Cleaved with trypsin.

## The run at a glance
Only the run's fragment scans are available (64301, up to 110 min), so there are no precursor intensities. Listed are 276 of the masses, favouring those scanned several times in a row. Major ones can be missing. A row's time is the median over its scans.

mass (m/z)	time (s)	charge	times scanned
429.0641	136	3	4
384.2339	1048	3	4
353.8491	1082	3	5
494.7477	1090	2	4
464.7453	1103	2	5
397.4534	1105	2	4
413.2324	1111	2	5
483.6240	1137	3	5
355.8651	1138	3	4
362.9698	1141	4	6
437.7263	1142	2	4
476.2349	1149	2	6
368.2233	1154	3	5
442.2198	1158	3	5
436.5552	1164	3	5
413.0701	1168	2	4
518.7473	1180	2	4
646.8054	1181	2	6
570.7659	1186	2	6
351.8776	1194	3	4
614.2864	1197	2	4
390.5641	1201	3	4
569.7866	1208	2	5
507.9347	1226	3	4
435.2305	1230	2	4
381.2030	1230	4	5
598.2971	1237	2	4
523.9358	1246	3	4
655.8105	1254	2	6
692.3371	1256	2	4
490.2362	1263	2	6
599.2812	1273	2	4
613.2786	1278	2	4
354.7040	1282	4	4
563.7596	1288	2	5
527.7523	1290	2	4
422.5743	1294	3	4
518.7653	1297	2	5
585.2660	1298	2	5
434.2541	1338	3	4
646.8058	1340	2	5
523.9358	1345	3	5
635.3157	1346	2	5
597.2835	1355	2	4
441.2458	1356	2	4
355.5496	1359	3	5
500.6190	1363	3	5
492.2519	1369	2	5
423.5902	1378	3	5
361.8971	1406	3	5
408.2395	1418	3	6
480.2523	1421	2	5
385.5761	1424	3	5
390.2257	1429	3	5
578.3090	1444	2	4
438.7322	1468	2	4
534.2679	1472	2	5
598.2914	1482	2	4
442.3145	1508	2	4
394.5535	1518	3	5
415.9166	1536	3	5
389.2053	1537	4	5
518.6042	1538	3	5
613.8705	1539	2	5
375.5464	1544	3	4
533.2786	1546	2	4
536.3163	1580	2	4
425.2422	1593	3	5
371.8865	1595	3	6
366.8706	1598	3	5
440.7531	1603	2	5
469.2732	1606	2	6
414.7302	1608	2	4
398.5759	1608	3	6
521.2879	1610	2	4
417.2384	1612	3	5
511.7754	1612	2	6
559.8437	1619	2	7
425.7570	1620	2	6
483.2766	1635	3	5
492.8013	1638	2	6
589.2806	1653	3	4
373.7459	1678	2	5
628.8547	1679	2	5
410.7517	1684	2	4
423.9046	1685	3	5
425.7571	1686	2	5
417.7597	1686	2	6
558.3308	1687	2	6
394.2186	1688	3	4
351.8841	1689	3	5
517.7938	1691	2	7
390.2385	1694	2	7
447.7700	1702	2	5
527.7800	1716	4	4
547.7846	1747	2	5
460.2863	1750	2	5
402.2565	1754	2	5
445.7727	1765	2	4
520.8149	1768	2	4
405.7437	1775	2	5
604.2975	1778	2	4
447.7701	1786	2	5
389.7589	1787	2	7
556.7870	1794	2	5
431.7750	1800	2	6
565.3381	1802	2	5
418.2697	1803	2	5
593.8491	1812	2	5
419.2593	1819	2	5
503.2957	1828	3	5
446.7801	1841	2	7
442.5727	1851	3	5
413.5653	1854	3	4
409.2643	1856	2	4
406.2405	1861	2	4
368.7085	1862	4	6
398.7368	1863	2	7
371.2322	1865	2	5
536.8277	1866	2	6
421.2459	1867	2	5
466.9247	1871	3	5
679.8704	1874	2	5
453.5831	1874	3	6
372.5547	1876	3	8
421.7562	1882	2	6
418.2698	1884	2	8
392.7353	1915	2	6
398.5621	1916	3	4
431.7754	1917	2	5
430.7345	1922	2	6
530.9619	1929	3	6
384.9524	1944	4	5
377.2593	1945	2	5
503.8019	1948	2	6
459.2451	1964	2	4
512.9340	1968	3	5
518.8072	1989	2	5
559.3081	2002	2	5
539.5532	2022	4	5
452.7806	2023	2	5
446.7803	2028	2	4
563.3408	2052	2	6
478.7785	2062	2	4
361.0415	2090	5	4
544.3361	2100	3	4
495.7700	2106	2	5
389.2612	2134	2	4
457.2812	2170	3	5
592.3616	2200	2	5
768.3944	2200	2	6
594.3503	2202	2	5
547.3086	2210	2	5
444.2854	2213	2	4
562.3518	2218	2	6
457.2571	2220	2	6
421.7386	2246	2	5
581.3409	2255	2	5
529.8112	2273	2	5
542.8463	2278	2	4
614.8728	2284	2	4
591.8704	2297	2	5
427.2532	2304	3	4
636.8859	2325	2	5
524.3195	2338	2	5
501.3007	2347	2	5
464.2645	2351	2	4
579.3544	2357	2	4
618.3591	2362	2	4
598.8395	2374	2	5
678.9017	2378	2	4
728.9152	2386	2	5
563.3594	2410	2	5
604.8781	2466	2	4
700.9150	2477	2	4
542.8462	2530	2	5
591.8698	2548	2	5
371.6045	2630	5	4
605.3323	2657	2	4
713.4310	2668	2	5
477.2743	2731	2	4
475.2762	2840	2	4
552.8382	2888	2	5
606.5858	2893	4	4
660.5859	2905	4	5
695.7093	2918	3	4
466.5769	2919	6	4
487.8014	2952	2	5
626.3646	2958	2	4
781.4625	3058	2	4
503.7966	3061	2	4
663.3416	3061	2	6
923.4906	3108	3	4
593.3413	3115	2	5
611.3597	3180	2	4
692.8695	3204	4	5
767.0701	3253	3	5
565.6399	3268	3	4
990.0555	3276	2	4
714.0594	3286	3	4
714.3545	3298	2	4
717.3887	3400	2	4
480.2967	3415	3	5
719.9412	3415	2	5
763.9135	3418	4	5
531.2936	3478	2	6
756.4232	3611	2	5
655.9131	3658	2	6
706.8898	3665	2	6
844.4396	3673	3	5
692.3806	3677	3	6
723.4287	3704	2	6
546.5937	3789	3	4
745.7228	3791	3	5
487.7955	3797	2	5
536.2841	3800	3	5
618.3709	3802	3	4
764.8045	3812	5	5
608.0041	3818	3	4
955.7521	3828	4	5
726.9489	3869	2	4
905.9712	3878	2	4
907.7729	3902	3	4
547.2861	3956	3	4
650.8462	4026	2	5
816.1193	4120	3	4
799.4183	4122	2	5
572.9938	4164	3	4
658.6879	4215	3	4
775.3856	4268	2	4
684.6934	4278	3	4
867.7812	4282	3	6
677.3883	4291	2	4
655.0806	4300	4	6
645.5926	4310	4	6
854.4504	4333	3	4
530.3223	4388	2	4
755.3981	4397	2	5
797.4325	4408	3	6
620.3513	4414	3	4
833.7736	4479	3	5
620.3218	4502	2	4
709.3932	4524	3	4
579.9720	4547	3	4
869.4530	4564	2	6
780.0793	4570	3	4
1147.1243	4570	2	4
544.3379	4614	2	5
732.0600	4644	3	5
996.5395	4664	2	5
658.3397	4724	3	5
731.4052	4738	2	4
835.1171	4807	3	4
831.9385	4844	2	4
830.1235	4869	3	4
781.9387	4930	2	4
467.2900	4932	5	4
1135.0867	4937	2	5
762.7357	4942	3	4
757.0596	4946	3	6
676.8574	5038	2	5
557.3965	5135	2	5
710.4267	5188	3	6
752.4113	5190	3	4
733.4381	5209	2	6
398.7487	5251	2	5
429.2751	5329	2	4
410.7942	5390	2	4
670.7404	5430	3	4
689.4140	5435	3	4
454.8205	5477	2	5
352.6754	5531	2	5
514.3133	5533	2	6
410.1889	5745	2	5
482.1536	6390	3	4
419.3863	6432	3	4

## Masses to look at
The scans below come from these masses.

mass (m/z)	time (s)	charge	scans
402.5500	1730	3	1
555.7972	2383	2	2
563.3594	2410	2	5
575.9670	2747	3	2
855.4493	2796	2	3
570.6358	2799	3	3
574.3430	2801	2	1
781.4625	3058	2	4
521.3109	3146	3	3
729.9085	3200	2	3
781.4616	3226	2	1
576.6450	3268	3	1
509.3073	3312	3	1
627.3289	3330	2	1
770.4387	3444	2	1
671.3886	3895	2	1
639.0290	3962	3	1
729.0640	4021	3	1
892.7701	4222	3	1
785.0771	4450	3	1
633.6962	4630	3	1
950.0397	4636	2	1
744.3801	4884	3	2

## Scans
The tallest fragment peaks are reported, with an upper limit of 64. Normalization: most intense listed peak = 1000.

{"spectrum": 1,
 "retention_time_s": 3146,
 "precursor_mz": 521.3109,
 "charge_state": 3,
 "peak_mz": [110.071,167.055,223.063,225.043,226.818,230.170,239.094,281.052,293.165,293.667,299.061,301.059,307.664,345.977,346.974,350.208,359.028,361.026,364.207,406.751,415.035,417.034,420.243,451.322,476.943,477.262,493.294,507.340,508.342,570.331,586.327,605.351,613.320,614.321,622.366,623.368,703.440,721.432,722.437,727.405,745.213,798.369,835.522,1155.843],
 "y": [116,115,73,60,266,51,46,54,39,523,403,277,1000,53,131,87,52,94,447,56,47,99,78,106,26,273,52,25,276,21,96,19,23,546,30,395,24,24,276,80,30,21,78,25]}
Interpreted peaks: y1+ at 451.322, y2+ at 508.342, y3+ at 623.368, y4+ at 722.437, y5+ at 835.522, b1+ at 420.243, b2+ at 477.262, b3+ at 614.321, b3++ at 307.664, b4+ at 727.405, b4++ at 364.207, a3+ at 586.327, Imm-H at 110.071
Best hit: [TMTpro]-DGHLIVN[Deamidated]GK[TMTpro] (very high)

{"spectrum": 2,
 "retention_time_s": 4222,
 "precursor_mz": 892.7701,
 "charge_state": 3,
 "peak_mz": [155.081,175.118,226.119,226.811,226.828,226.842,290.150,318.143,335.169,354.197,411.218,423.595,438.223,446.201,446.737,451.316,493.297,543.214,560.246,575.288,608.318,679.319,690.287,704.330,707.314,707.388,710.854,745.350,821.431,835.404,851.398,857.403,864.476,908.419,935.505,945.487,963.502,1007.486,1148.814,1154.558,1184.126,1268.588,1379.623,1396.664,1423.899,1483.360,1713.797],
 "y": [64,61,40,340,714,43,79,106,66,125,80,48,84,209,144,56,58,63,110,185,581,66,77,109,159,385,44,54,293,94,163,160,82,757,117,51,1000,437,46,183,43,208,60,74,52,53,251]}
Interpreted peaks: y1+ at 175.118, y6+ at 575.288, y7+ at 704.330, y8+ at 851.398, y9+ at 908.419, y10+ at 1007.486, y11+ at 1154.558, y12+ at 1268.588, y13+ at 1396.664, y16+ at 1713.797, y16++ at 857.403, b2+ at 493.297, b3+ at 608.318, b4+ at 707.388, b5+ at 821.431, b7+ at 963.502, y9-NH3++ at 446.201, y13-NH3+ at 1379.623, b7-H2O+ at 945.487, a7+ at 935.505, int. PG at 155.081, int. APG at 226.119, int. PGY at 318.143, int. PGYQN at 560.246, int. PGYQNF at 707.314
Best hit: [TMTpro]-TSDVNAAPGYQNFVGFETGANGR (very high)

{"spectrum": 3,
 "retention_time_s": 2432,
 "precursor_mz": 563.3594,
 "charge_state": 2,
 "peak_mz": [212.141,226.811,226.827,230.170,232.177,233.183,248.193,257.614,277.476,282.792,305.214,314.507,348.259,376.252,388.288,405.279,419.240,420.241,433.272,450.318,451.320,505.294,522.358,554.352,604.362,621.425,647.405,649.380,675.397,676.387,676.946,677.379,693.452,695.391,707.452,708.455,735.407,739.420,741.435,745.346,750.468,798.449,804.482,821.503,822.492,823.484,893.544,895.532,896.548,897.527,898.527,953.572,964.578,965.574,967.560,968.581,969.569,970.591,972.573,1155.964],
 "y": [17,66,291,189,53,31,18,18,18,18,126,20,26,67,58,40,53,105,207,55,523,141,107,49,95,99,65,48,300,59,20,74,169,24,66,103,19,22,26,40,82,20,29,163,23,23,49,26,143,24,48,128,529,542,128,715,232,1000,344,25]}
Interpreted peaks: no ion series assigned
Best hit: none found

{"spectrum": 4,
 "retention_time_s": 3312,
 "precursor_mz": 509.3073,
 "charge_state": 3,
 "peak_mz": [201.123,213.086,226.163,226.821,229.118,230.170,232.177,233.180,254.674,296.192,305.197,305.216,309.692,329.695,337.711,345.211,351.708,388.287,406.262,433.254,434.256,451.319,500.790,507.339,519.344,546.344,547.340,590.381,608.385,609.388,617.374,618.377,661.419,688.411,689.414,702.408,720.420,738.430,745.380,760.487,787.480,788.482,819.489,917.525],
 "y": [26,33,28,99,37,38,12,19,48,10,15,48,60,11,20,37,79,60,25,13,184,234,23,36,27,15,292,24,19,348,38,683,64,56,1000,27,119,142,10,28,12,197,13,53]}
Interpreted peaks: y1+ at 451.319, y1++ at 226.163, y2++ at 254.674, y3+ at 609.388, y3++ at 305.197, y4+ at 738.430, b1+ at 434.256, b2+ at 547.340, b3+ at 618.377, b4+ at 689.414, b5+ at 788.482, b6+ at 917.525, y3-H2O++ at 296.192, y4-H2O+ at 720.420, y5-H2O+ at 819.489, a1+ at 406.262, a2+ at 519.344, a3+ at 590.381, a4+ at 661.419, a5+ at 760.487, int. VE-CO at 201.123, int. VE at 229.118, intact tag at 305.216
Best hit: [TMTpro]-EIAAVETGK[TMTpro] (very high)

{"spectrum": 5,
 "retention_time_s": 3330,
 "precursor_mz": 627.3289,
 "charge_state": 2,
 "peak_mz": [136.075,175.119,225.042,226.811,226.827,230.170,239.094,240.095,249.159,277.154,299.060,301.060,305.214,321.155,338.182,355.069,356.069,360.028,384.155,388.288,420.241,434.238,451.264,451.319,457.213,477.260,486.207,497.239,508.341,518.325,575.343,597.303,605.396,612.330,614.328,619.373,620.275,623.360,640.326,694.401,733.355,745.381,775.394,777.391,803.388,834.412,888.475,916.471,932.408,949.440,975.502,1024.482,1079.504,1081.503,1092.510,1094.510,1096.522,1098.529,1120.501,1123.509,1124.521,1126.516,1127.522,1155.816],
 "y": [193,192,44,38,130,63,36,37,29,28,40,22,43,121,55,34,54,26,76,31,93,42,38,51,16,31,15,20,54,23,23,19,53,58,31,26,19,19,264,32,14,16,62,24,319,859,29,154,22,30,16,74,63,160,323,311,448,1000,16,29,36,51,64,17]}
Interpreted peaks: y1+ at 175.119, y2+ at 338.182, y3+ at 451.264, y4+ at 614.328, y5+ at 777.391, y6+ at 834.412, b1+ at 420.241, b2+ at 477.260, b3+ at 640.326, b4+ at 803.388, b5+ at 916.471, y2-NH3+ at 321.155, y3-NH3+ at 434.238, y4-NH3+ at 597.303, a3+ at 612.330, a4+ at 775.394, a5+ at 888.475, int. GYY at 384.155, int. GYYL at 497.239, Imm-Y at 136.075, intact tag at 305.214
Best hit: [TMTpro]-DGYYLYR (very high)

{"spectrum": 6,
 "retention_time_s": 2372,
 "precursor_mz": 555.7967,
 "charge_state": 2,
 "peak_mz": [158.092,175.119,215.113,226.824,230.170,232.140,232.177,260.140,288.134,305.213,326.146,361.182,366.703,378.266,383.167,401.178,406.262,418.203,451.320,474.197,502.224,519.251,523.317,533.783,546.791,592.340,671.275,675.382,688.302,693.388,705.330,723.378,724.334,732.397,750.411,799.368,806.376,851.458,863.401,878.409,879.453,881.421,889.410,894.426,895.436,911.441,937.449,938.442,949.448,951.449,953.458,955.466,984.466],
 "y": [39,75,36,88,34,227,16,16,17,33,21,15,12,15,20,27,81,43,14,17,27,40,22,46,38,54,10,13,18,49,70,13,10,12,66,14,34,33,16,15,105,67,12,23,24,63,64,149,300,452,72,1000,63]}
Interpreted peaks: y1+ at 175.119, y2+ at 232.140, y3+ at 361.182, y4+ at 418.203, y5+ at 519.251, y6+ at 705.330, b1+ at 406.262, b2+ at 592.340, b3+ at 693.388, b4+ at 750.411, b5+ at 879.453, y1-NH3+ at 158.092, y2-NH3+ at 215.113, y4-NH3+ at 401.178, y5-NH3+ at 502.224, y6-NH3+ at 688.302, b3-H2O+ at 675.382, b4-H2O+ at 732.397, a1+ at 378.266, a5+ at 851.458, precursor-H2O++ at 546.791, int. WTGQ[Deamidated] at 474.197, intact tag at 305.213
Best hit: [TMTpro]-TWTGQ[Deamidated]GR (very high)

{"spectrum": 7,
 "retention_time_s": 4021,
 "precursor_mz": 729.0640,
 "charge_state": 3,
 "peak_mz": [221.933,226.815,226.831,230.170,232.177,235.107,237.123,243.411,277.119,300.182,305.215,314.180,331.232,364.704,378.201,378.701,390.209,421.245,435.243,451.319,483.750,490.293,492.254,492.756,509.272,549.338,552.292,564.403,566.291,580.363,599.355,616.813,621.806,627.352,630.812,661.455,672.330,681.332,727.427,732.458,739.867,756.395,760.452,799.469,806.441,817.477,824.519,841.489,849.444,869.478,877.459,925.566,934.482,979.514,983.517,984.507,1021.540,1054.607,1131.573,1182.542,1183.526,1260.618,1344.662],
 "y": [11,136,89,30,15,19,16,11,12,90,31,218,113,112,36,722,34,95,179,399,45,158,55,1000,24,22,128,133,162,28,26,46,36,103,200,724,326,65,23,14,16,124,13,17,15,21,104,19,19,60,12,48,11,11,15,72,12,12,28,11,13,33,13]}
Interpreted peaks: y1+ at 451.319, y2+ at 564.403, y3+ at 661.455, y3++ at 331.232, y4+ at 824.519, y5+ at 925.566, y6+ at 1054.607, b2+ at 490.293, b3+ at 627.352, b3++ at 314.180, b4+ at 756.395, b4++ at 378.701, b5+ at 869.478, b5++ at 435.243, b6+ at 984.507, b6++ at 492.756, b7+ at 1131.573, b7++ at 566.291, b8+ at 1260.618, b8++ at 630.812, b9++ at 681.332, b6-H2O++ at 483.750, b8-H2O++ at 621.806, b9-H2O++ at 672.330, a3+ at 599.355, a5+ at 841.489, int. FE at 277.119, intact tag at 305.215
Best hit: [TMTpro]-GQHEIDFETYPIK[TMTpro] (very high)

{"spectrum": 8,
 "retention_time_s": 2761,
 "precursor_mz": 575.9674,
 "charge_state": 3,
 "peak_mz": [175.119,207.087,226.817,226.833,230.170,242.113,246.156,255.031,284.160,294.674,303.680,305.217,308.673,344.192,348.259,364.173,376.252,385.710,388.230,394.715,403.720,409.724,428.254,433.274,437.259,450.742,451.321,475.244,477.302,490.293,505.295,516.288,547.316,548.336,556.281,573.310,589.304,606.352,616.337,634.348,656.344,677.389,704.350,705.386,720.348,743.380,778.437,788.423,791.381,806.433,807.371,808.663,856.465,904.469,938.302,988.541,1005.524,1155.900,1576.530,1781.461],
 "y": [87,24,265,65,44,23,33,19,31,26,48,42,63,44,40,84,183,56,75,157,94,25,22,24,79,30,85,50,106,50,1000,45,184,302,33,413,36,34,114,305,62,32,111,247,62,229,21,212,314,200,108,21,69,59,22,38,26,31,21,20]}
Interpreted peaks: y1+ at 175.119, y2+ at 246.156, y4+ at 388.230, y5+ at 516.288, y6+ at 573.310, y7+ at 720.348, y8+ at 807.371, b1+ at 376.252, b2+ at 433.274, b3+ at 490.293, b4+ at 547.316, b5+ at 634.348, b6+ at 705.386, b7+ at 806.433, y6-NH3+ at 556.281, y7-CH4SO+ at 656.344, y8-CH4SO+ at 743.380, y9-CH4SO+ at 856.465, b5-H2O+ at 616.337, b7-H2O+ at 788.423, b9-H2O+ at 988.541, a1+ at 348.259, a5+ at 606.352, a6+ at 677.389, a7+ at 778.437, intact tag at 305.217
Best hit: [TMTpro]-AGGGSATLSM[Oxidation]GQAAAR (very high)

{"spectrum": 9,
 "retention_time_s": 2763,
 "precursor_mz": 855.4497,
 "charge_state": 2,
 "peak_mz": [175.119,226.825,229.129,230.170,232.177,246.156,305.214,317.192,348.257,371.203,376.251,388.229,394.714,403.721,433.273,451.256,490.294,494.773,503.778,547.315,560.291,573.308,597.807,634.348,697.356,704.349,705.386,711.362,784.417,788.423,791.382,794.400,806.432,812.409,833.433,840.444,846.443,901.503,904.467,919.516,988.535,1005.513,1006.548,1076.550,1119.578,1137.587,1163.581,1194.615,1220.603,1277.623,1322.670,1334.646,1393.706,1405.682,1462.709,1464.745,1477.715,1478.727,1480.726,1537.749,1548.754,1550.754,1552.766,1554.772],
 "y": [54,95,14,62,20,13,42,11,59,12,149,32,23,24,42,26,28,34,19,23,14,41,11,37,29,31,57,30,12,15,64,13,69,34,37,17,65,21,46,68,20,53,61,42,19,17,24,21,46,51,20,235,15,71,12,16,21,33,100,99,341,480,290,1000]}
Against scan 8, the neutral mass is about 16.00 Da lighter. Shared peaks include scan 8's b4+, b5+, b6+, b7+, y1+, y2+, y4+ and y6+. Shifted by that mass: scan 8's y7+ to 704.349, y8+ to 791.382.
Interpreted peaks: y1+ at 175.119, y2+ at 246.156, y3+ at 317.192, y4+ at 388.229, y6+ at 573.308, y7+ at 704.349, y8+ at 791.382, y9+ at 904.467, y10+ at 1005.513, y11+ at 1076.550, y12+ at 1163.581, y13+ at 1220.603, y14+ at 1277.623, y15+ at 1334.646, b1+ at 376.251, b2+ at 433.273, b3+ at 490.294, b4+ at 547.315, b5+ at 634.348, b6+ at 705.386, b7+ at 806.432, b8+ at 919.516, b9+ at 1006.548, b10+ at 1137.587, b11+ at 1194.615, b12+ at 1322.670, b13+ at 1393.706, b14+ at 1464.745, y2-NH3+ at 229.129, y4-NH3+ at 371.203, b7-H2O+ at 788.423, b8-H2O+ at 901.503, b9-H2O+ at 988.535, b10-H2O+ at 1119.578, a1+ at 348.257, precursor-H2O++ at 846.443, intact tag at 305.214
Best hit: [TMTpro]-AGGGSATLSMGQAAAR (very high)

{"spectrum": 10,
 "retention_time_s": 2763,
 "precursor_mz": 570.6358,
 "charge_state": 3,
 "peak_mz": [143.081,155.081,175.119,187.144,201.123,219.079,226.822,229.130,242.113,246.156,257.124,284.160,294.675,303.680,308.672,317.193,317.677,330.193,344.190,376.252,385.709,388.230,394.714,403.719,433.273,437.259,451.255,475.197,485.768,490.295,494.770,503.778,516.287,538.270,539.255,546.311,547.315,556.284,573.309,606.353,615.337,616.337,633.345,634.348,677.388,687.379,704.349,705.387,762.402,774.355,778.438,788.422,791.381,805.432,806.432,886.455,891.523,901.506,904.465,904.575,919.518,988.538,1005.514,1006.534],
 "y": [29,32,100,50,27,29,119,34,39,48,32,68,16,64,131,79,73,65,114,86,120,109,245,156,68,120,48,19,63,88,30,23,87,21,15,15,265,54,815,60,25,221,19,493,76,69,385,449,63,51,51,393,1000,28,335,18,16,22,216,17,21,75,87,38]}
The same neutral mass as scan 9, in a different charge state and at about the same time. Recurring here: that scan's y2+, y3+, y4+, y6+, y7+, y8+, y9+ and y10+.
Interpreted peaks: y1+ at 175.119, y2+ at 246.156, y3+ at 317.193, y4+ at 388.230, y5+ at 516.287, y6+ at 573.309, y7+ at 704.349, y8+ at 791.381, y9+ at 904.465, y10+ at 1005.514, b1+ at 376.252, b2+ at 433.273, b3+ at 490.295, b4+ at 547.315, b5+ at 634.348, b6+ at 705.387, b7+ at 806.432, b8+ at 919.518, y2-NH3+ at 229.130, y6-NH3+ at 556.284, y8-NH3+ at 774.355, y9-H2O+ at 886.455, b5-H2O+ at 616.337, b6-H2O+ at 687.379, b7-H2O+ at 788.422, b8-H2O+ at 901.506, b9-H2O+ at 988.538, a5+ at 606.353, a6+ at 677.388, a7+ at 778.438, a8+ at 891.523, int. AA at 143.081, int. LS at 201.123, int. SM at 219.079, int. GQA at 257.124
Best hit: [TMTpro]-AGGGSATLSMGQAAAR (very high)

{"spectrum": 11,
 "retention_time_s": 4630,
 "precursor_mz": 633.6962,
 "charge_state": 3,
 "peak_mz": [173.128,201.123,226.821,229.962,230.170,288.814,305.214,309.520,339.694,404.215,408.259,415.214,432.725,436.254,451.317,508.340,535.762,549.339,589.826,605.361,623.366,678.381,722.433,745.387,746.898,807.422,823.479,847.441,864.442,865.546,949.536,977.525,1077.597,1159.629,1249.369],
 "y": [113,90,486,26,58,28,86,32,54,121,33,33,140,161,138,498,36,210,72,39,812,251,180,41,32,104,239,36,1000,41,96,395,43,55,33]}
Interpreted peaks: y1+ at 451.317, y2+ at 508.340, y3+ at 623.366, y4+ at 722.433, y5+ at 823.479, b1+ at 436.254, b2+ at 549.339, b3+ at 678.381, b4+ at 807.422, b5+ at 864.442, b6+ at 977.525, b8-H2O+ at 1159.629, a1+ at 408.259, a6+ at 949.536, int. VT-CO at 173.128, int. VT at 201.123, int. VTVN[Deamidated] at 415.214, intact tag at 305.214
Best hit: [TMTpro]-MIEEGLVTVN[Deamidated]GK[TMTpro] (very high)

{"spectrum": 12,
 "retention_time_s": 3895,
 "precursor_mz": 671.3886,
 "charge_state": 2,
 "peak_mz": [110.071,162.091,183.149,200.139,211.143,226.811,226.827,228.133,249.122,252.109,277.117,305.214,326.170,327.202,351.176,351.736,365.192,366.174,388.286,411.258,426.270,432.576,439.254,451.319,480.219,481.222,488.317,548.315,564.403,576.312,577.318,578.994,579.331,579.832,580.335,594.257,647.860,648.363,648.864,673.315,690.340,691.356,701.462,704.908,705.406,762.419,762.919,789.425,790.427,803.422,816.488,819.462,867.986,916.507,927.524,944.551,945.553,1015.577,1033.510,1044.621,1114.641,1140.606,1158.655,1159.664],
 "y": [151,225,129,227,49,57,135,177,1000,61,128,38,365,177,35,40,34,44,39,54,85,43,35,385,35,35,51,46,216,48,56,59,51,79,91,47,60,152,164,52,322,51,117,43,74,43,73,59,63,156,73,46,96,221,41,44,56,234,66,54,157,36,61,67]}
Interpreted peaks: y6+ at 690.340, y7+ at 803.422, y8+ at 916.507, y9+ at 1015.577, y10+ at 1114.641, b2+ at 228.133, b3+ at 327.202, b4+ at 426.270, y6-NH3+ at 673.315, a2+ at 200.139, int. IIPS at 411.258
Best hit: NIVVIIPSTTER (moderate)

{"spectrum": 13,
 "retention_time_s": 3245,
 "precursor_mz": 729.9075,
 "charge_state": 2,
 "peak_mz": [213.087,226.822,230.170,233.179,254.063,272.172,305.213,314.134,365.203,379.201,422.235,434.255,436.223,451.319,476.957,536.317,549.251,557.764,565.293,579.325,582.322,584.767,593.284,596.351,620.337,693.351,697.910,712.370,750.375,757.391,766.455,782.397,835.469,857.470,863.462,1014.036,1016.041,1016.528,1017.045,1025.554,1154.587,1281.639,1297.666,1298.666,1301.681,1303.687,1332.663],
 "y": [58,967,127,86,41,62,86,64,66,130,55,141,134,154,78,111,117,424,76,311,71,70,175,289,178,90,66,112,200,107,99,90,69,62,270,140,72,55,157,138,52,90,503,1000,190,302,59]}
Interpreted peaks: y5+ at 596.351, y7+ at 766.455, y9+ at 1025.554, b1+ at 434.255, b2+ at 565.293, b3+ at 693.351, b4+ at 750.375, b5+ at 863.462, y5-NH3+ at 579.325, a5+ at 835.469, intact tag at 305.213
Best hit: [TMTpro]-EMQGLPPVQR (very high)

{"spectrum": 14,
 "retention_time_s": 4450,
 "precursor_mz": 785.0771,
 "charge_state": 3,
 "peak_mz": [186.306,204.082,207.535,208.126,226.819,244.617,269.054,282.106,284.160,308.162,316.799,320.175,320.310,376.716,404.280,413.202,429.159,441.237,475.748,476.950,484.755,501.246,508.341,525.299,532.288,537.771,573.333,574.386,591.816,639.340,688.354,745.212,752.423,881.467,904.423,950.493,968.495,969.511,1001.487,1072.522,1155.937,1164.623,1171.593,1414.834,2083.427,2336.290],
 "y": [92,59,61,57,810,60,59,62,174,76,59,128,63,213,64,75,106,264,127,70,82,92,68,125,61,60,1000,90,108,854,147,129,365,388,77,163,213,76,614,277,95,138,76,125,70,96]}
Interpreted peaks: y5+ at 573.333, y6+ at 688.354, y8+ at 904.423, y9+ at 1001.487, y9++ at 501.246, y10+ at 1072.522, y11+ at 1171.593, b2+ at 525.299, b3+ at 639.340, b4+ at 752.423, b5+ at 881.467, b6+ at 968.495, b6-H2O+ at 950.493, b8-H2O+ at 1164.623, int. PTDD at 429.159
Best hit: [TMTpro]-GYNIESLTVAPTDDPTLSR (very high)

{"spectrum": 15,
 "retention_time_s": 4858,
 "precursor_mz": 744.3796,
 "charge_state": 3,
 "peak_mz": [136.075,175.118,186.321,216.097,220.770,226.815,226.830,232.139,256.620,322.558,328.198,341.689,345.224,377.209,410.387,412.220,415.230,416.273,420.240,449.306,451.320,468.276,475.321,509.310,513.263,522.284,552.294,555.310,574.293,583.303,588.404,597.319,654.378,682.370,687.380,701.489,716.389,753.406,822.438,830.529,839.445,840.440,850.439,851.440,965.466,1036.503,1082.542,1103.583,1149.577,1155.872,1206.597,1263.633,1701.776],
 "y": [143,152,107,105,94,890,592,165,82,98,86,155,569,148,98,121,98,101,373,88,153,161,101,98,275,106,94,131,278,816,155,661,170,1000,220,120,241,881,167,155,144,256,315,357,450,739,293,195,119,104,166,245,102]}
Interpreted peaks: y1+ at 175.118, y2+ at 232.139, y3+ at 345.224, y5+ at 574.293, y6+ at 687.380, y7+ at 850.439, y8+ at 965.466, y9+ at 1036.503, y10+ at 1149.577, y11+ at 1206.597, y12+ at 1263.633, b1+ at 420.240, b2+ at 583.303, b3+ at 682.370, b4+ at 753.406, b5+ at 840.440, b8+ at 1082.542, y3-NH3+ at 328.198, a2+ at 555.310, a3+ at 654.378, int. SQ at 216.097, Imm-Y at 136.075
Best hit: [TMTpro]-DYVASQGGLADYINDIGR (very high)
Likely also present: [TMTpro]-VALIENAEFVEGSDK[TMTpro]/3 at m/z 743.75, with y1+ at 451.320, b2+ at 475.321, b3+ at 588.404, b4+ at 701.489, b5+ at 830.529, y5+ at 839.445

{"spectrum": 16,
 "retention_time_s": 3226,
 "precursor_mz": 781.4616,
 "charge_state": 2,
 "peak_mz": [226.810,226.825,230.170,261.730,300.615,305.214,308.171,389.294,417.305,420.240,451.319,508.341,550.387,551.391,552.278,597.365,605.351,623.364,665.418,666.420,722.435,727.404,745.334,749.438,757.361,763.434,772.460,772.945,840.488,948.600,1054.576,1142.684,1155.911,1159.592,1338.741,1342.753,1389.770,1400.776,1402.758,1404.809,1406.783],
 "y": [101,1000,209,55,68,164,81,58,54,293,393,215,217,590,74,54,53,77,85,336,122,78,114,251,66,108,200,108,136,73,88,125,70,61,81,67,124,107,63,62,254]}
Same neutral mass as scan 1, in a different charge state. Recurring here: that scan's b1+, b4+, y1+, y2+, y3+ and y4+.
Interpreted peaks: y1+ at 451.319, y2+ at 508.341, y3+ at 623.364, y4+ at 722.435, y6+ at 948.600, y8+ at 1142.684, b1+ at 420.240, b4+ at 727.404, b5+ at 840.488, b7+ at 1054.576, precursor-H2O++ at 772.460, precursor-NH3++ at 772.945, int. GHL at 308.171, intact tag at 305.214
Best hit: [TMTpro]-DGHLIVN[Deamidated]GK[TMTpro] (very high)

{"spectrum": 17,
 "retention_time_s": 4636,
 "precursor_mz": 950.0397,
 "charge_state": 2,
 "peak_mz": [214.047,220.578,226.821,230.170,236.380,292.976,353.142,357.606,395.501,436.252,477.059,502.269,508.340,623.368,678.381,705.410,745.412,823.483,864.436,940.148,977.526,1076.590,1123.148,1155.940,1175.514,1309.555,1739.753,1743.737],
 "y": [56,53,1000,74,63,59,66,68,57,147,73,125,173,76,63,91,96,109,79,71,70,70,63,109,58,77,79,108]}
Same neutral mass as scan 11, in a different charge state and at about the same time. Shared peaks include that scan's b1+, b3+, b5+, b6+, y2+, y3+ and y5+.
Interpreted peaks: y2+ at 508.340, y3+ at 623.368, y5+ at 823.483, b1+ at 436.252, b3+ at 678.381, b5+ at 864.436, b6+ at 977.526, b7+ at 1076.590, y4-NH3+ at 705.410
Best hit: [TMTpro]-MIEEGLVTVN[Deamidated]GK[TMTpro] (high)

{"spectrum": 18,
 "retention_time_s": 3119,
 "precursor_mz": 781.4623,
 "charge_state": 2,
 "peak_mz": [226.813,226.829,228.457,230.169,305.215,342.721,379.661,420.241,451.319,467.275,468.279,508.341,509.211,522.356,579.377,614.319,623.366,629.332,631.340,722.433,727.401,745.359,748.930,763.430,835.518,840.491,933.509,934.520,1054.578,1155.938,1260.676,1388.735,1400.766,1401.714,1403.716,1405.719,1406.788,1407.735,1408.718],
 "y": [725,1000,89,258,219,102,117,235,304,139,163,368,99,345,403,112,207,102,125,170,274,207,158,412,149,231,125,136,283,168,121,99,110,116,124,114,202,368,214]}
Same neutral mass as scan 1, at another charge and at about the same time. The peaks in common include scan 1's b1+, b3+, b4+, y1+, y2+, y3+, y4+ and y5+.
Interpreted peaks: y1+ at 451.319, y2+ at 508.341, y3+ at 623.366, y4+ at 722.433, y5+ at 835.518, b1+ at 420.241, b3+ at 614.319, b4+ at 727.401, b5+ at 840.491, b7+ at 1054.578, intact tag at 305.215
Best hit: [TMTpro]-DGHLIVN[Deamidated]GK[TMTpro] (very high)

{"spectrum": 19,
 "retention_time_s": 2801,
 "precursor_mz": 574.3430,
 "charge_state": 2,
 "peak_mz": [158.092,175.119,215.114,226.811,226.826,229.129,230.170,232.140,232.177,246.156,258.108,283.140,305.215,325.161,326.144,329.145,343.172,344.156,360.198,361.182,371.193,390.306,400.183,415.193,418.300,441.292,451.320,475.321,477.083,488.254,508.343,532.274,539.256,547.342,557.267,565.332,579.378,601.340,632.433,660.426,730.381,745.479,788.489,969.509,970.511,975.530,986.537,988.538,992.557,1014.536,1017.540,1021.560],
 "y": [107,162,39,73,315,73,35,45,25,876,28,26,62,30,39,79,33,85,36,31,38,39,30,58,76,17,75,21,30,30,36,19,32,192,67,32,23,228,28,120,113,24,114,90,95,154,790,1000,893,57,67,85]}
Interpreted peaks: y1+ at 175.119, y2+ at 232.140, y3+ at 360.198, y4+ at 488.254, y5+ at 601.340, y6+ at 730.381, b1+ at 418.300, b2+ at 547.342, b3+ at 660.426, b4+ at 788.489, y1-NH3+ at 158.092, y2-NH3+ at 215.114, y3-NH3+ at 343.172, a1+ at 390.306, a3+ at 632.433, precursor-H2O++ at 565.332, int. ELQ at 371.193, intact tag at 305.215
Best hit: [TMTpro]-IELQQGR (very high)

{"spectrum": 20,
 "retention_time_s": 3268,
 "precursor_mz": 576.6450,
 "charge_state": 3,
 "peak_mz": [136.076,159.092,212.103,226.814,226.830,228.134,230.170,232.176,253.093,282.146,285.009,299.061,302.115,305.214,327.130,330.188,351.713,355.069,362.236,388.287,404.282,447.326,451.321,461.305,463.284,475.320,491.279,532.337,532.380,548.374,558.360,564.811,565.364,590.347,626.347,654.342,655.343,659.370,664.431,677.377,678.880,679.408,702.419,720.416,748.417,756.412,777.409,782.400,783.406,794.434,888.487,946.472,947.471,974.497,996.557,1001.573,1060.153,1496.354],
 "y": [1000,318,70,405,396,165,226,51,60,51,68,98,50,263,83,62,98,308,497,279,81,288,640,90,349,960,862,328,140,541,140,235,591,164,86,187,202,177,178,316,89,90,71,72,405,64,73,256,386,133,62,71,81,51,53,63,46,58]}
Interpreted peaks: y1+ at 451.321, y2+ at 565.364, y3+ at 679.408, y4+ at 794.434, b1+ at 404.282, b2+ at 461.305, b3+ at 590.347, b4+ at 677.377, b5+ at 748.417, y4-NH3+ at 777.409, b4-H2O+ at 659.370, Imm-W at 159.092, intact tag at 305.214
Best hit: [TMTpro]-VGESAWDNNK[TMTpro] (very high)

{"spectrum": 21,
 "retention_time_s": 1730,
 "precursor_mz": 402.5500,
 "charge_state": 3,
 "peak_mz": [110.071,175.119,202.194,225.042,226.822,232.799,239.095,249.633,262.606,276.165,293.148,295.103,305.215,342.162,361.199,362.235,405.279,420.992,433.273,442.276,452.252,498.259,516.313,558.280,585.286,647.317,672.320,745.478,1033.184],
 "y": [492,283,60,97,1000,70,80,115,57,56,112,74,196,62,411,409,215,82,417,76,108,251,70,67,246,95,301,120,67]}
Interpreted peaks: y1+ at 175.119, y2+ at 361.199, y3+ at 498.259, y3++ at 249.633, y4+ at 585.286, y4++ at 293.148, y5+ at 672.320, b1+ at 362.235, b2+ at 433.273, b3-H2O+ at 516.313, a2+ at 405.279, Imm-H at 110.071, intact tag at 305.215
Best hit: [TMTpro]-GATSSHWR (very high)

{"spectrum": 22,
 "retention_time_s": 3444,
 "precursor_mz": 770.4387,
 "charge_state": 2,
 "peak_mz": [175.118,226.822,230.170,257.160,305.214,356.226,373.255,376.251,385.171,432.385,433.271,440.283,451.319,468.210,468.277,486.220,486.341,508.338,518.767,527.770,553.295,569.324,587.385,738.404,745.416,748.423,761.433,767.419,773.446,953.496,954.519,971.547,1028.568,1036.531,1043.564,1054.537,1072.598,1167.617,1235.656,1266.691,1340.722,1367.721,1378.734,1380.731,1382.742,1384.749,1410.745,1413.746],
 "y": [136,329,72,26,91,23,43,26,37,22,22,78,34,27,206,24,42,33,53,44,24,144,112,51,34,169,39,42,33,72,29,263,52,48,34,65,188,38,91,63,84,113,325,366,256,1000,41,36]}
Interpreted peaks: y1+ at 175.118, y3+ at 373.255, y4+ at 486.341, y5+ at 587.385, y7+ at 773.446, y9+ at 971.547, y10+ at 1072.598, b1+ at 468.277, b2+ at 569.324, b4+ at 767.419, b6+ at 953.496, b7+ at 1054.537, b8+ at 1167.617, b9+ at 1266.691, y2-NH3+ at 257.160, y3-NH3+ at 356.226, y9-NH3+ at 954.519, b7-H2O+ at 1036.531, a1+ at 440.283, precursor-H2O++ at 761.433, int. PTGE at 385.171, int. PTGET at 486.220, intact tag at 305.214
Best hit: [TMTpro]-YTPTGETIVVR (very high)

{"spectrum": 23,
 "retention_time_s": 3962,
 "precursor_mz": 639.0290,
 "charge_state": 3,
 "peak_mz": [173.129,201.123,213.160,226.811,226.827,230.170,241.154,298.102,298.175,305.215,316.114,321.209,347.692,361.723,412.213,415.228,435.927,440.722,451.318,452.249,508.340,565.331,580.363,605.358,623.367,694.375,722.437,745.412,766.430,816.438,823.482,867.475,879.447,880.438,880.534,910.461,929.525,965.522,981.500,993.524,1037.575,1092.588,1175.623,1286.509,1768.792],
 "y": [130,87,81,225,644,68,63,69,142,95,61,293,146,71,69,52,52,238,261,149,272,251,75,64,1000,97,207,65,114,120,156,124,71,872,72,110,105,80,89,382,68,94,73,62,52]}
Against scan 11, this peptide measures about 16.00 Da heavier. The peaks in common include scan 11's y1+, y2+, y3+, y4+ and y5+. Shifted by that mass: that scan's b1+ to 452.249, b2+ to 565.331, b3+ to 694.375, b5+ to 880.438, b6+ to 993.524.
Interpreted peaks: y1+ at 451.318, y2+ at 508.340, y3+ at 623.367, y4+ at 722.437, y4++ at 361.723, y5+ at 823.482, b1+ at 452.249, b2+ at 565.331, b3+ at 694.375, b5+ at 880.438, b6+ at 993.524, b7+ at 1092.588, y3-H2O+ at 605.358, b5-CH4SO+ at 816.438, b6-CH4SO+ at 929.525, b8-H2O+ at 1175.623, a6+ at 965.522, int. VT-CO at 173.129, int. VT at 201.123, int. LV at 213.160, int. EEG-H2O at 298.102, int. EEG at 316.114, intact tag at 305.215
Best hit: [TMTpro]-M[Oxidation]IEEGLVTVN[Deamidated]GK[TMTpro] (very high)

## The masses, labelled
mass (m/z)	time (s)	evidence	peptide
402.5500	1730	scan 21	[TMTpro]-GATSSHWR
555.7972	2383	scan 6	[TMTpro]-TWTGQ[Deamidated]GR
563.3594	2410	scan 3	no label
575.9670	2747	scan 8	[TMTpro]-AGGGSATLSM[Oxidation]GQAAAR
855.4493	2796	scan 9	[TMTpro]-AGGGSATLSMGQAAAR
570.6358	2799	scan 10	[TMTpro]-AGGGSATLSMGQAAAR
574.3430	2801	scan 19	[TMTpro]-IELQQGR
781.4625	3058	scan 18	[TMTpro]-DGHLIVN[Deamidated]GK[TMTpro]
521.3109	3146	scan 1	[TMTpro]-DGHLIVN[Deamidated]GK[TMTpro]
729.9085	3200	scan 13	[TMTpro]-EMQGLPPVQR
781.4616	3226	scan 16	[TMTpro]-DGHLIVN[Deamidated]GK[TMTpro]
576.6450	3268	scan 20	[TMTpro]-VGESAWDNNK[TMTpro]
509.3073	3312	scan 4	[TMTpro]-EIAAVETGK[TMTpro]
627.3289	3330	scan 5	[TMTpro]-DGYYLYR
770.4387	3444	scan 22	[TMTpro]-YTPTGETIVVR
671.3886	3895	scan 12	NIVVIIPSTTER (uncertain)
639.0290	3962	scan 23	[TMTpro]-M[Oxidation]IEEGLVTVN[Deamidated]GK[TMTpro]
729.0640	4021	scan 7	[TMTpro]-GQHEIDFETYPIK[TMTpro]
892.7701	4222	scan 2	[TMTpro]-TSDVNAAPGYQNFVGFETGANGR
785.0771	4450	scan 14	[TMTpro]-GYNIESLTVAPTDDPTLSR
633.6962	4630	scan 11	[TMTpro]-MIEEGLVTVN[Deamidated]GK[TMTpro]
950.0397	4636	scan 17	[TMTpro]-MIEEGLVTVN[Deamidated]GK[TMTpro]
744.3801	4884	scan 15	[TMTpro]-DYVASQGGLADYINDIGR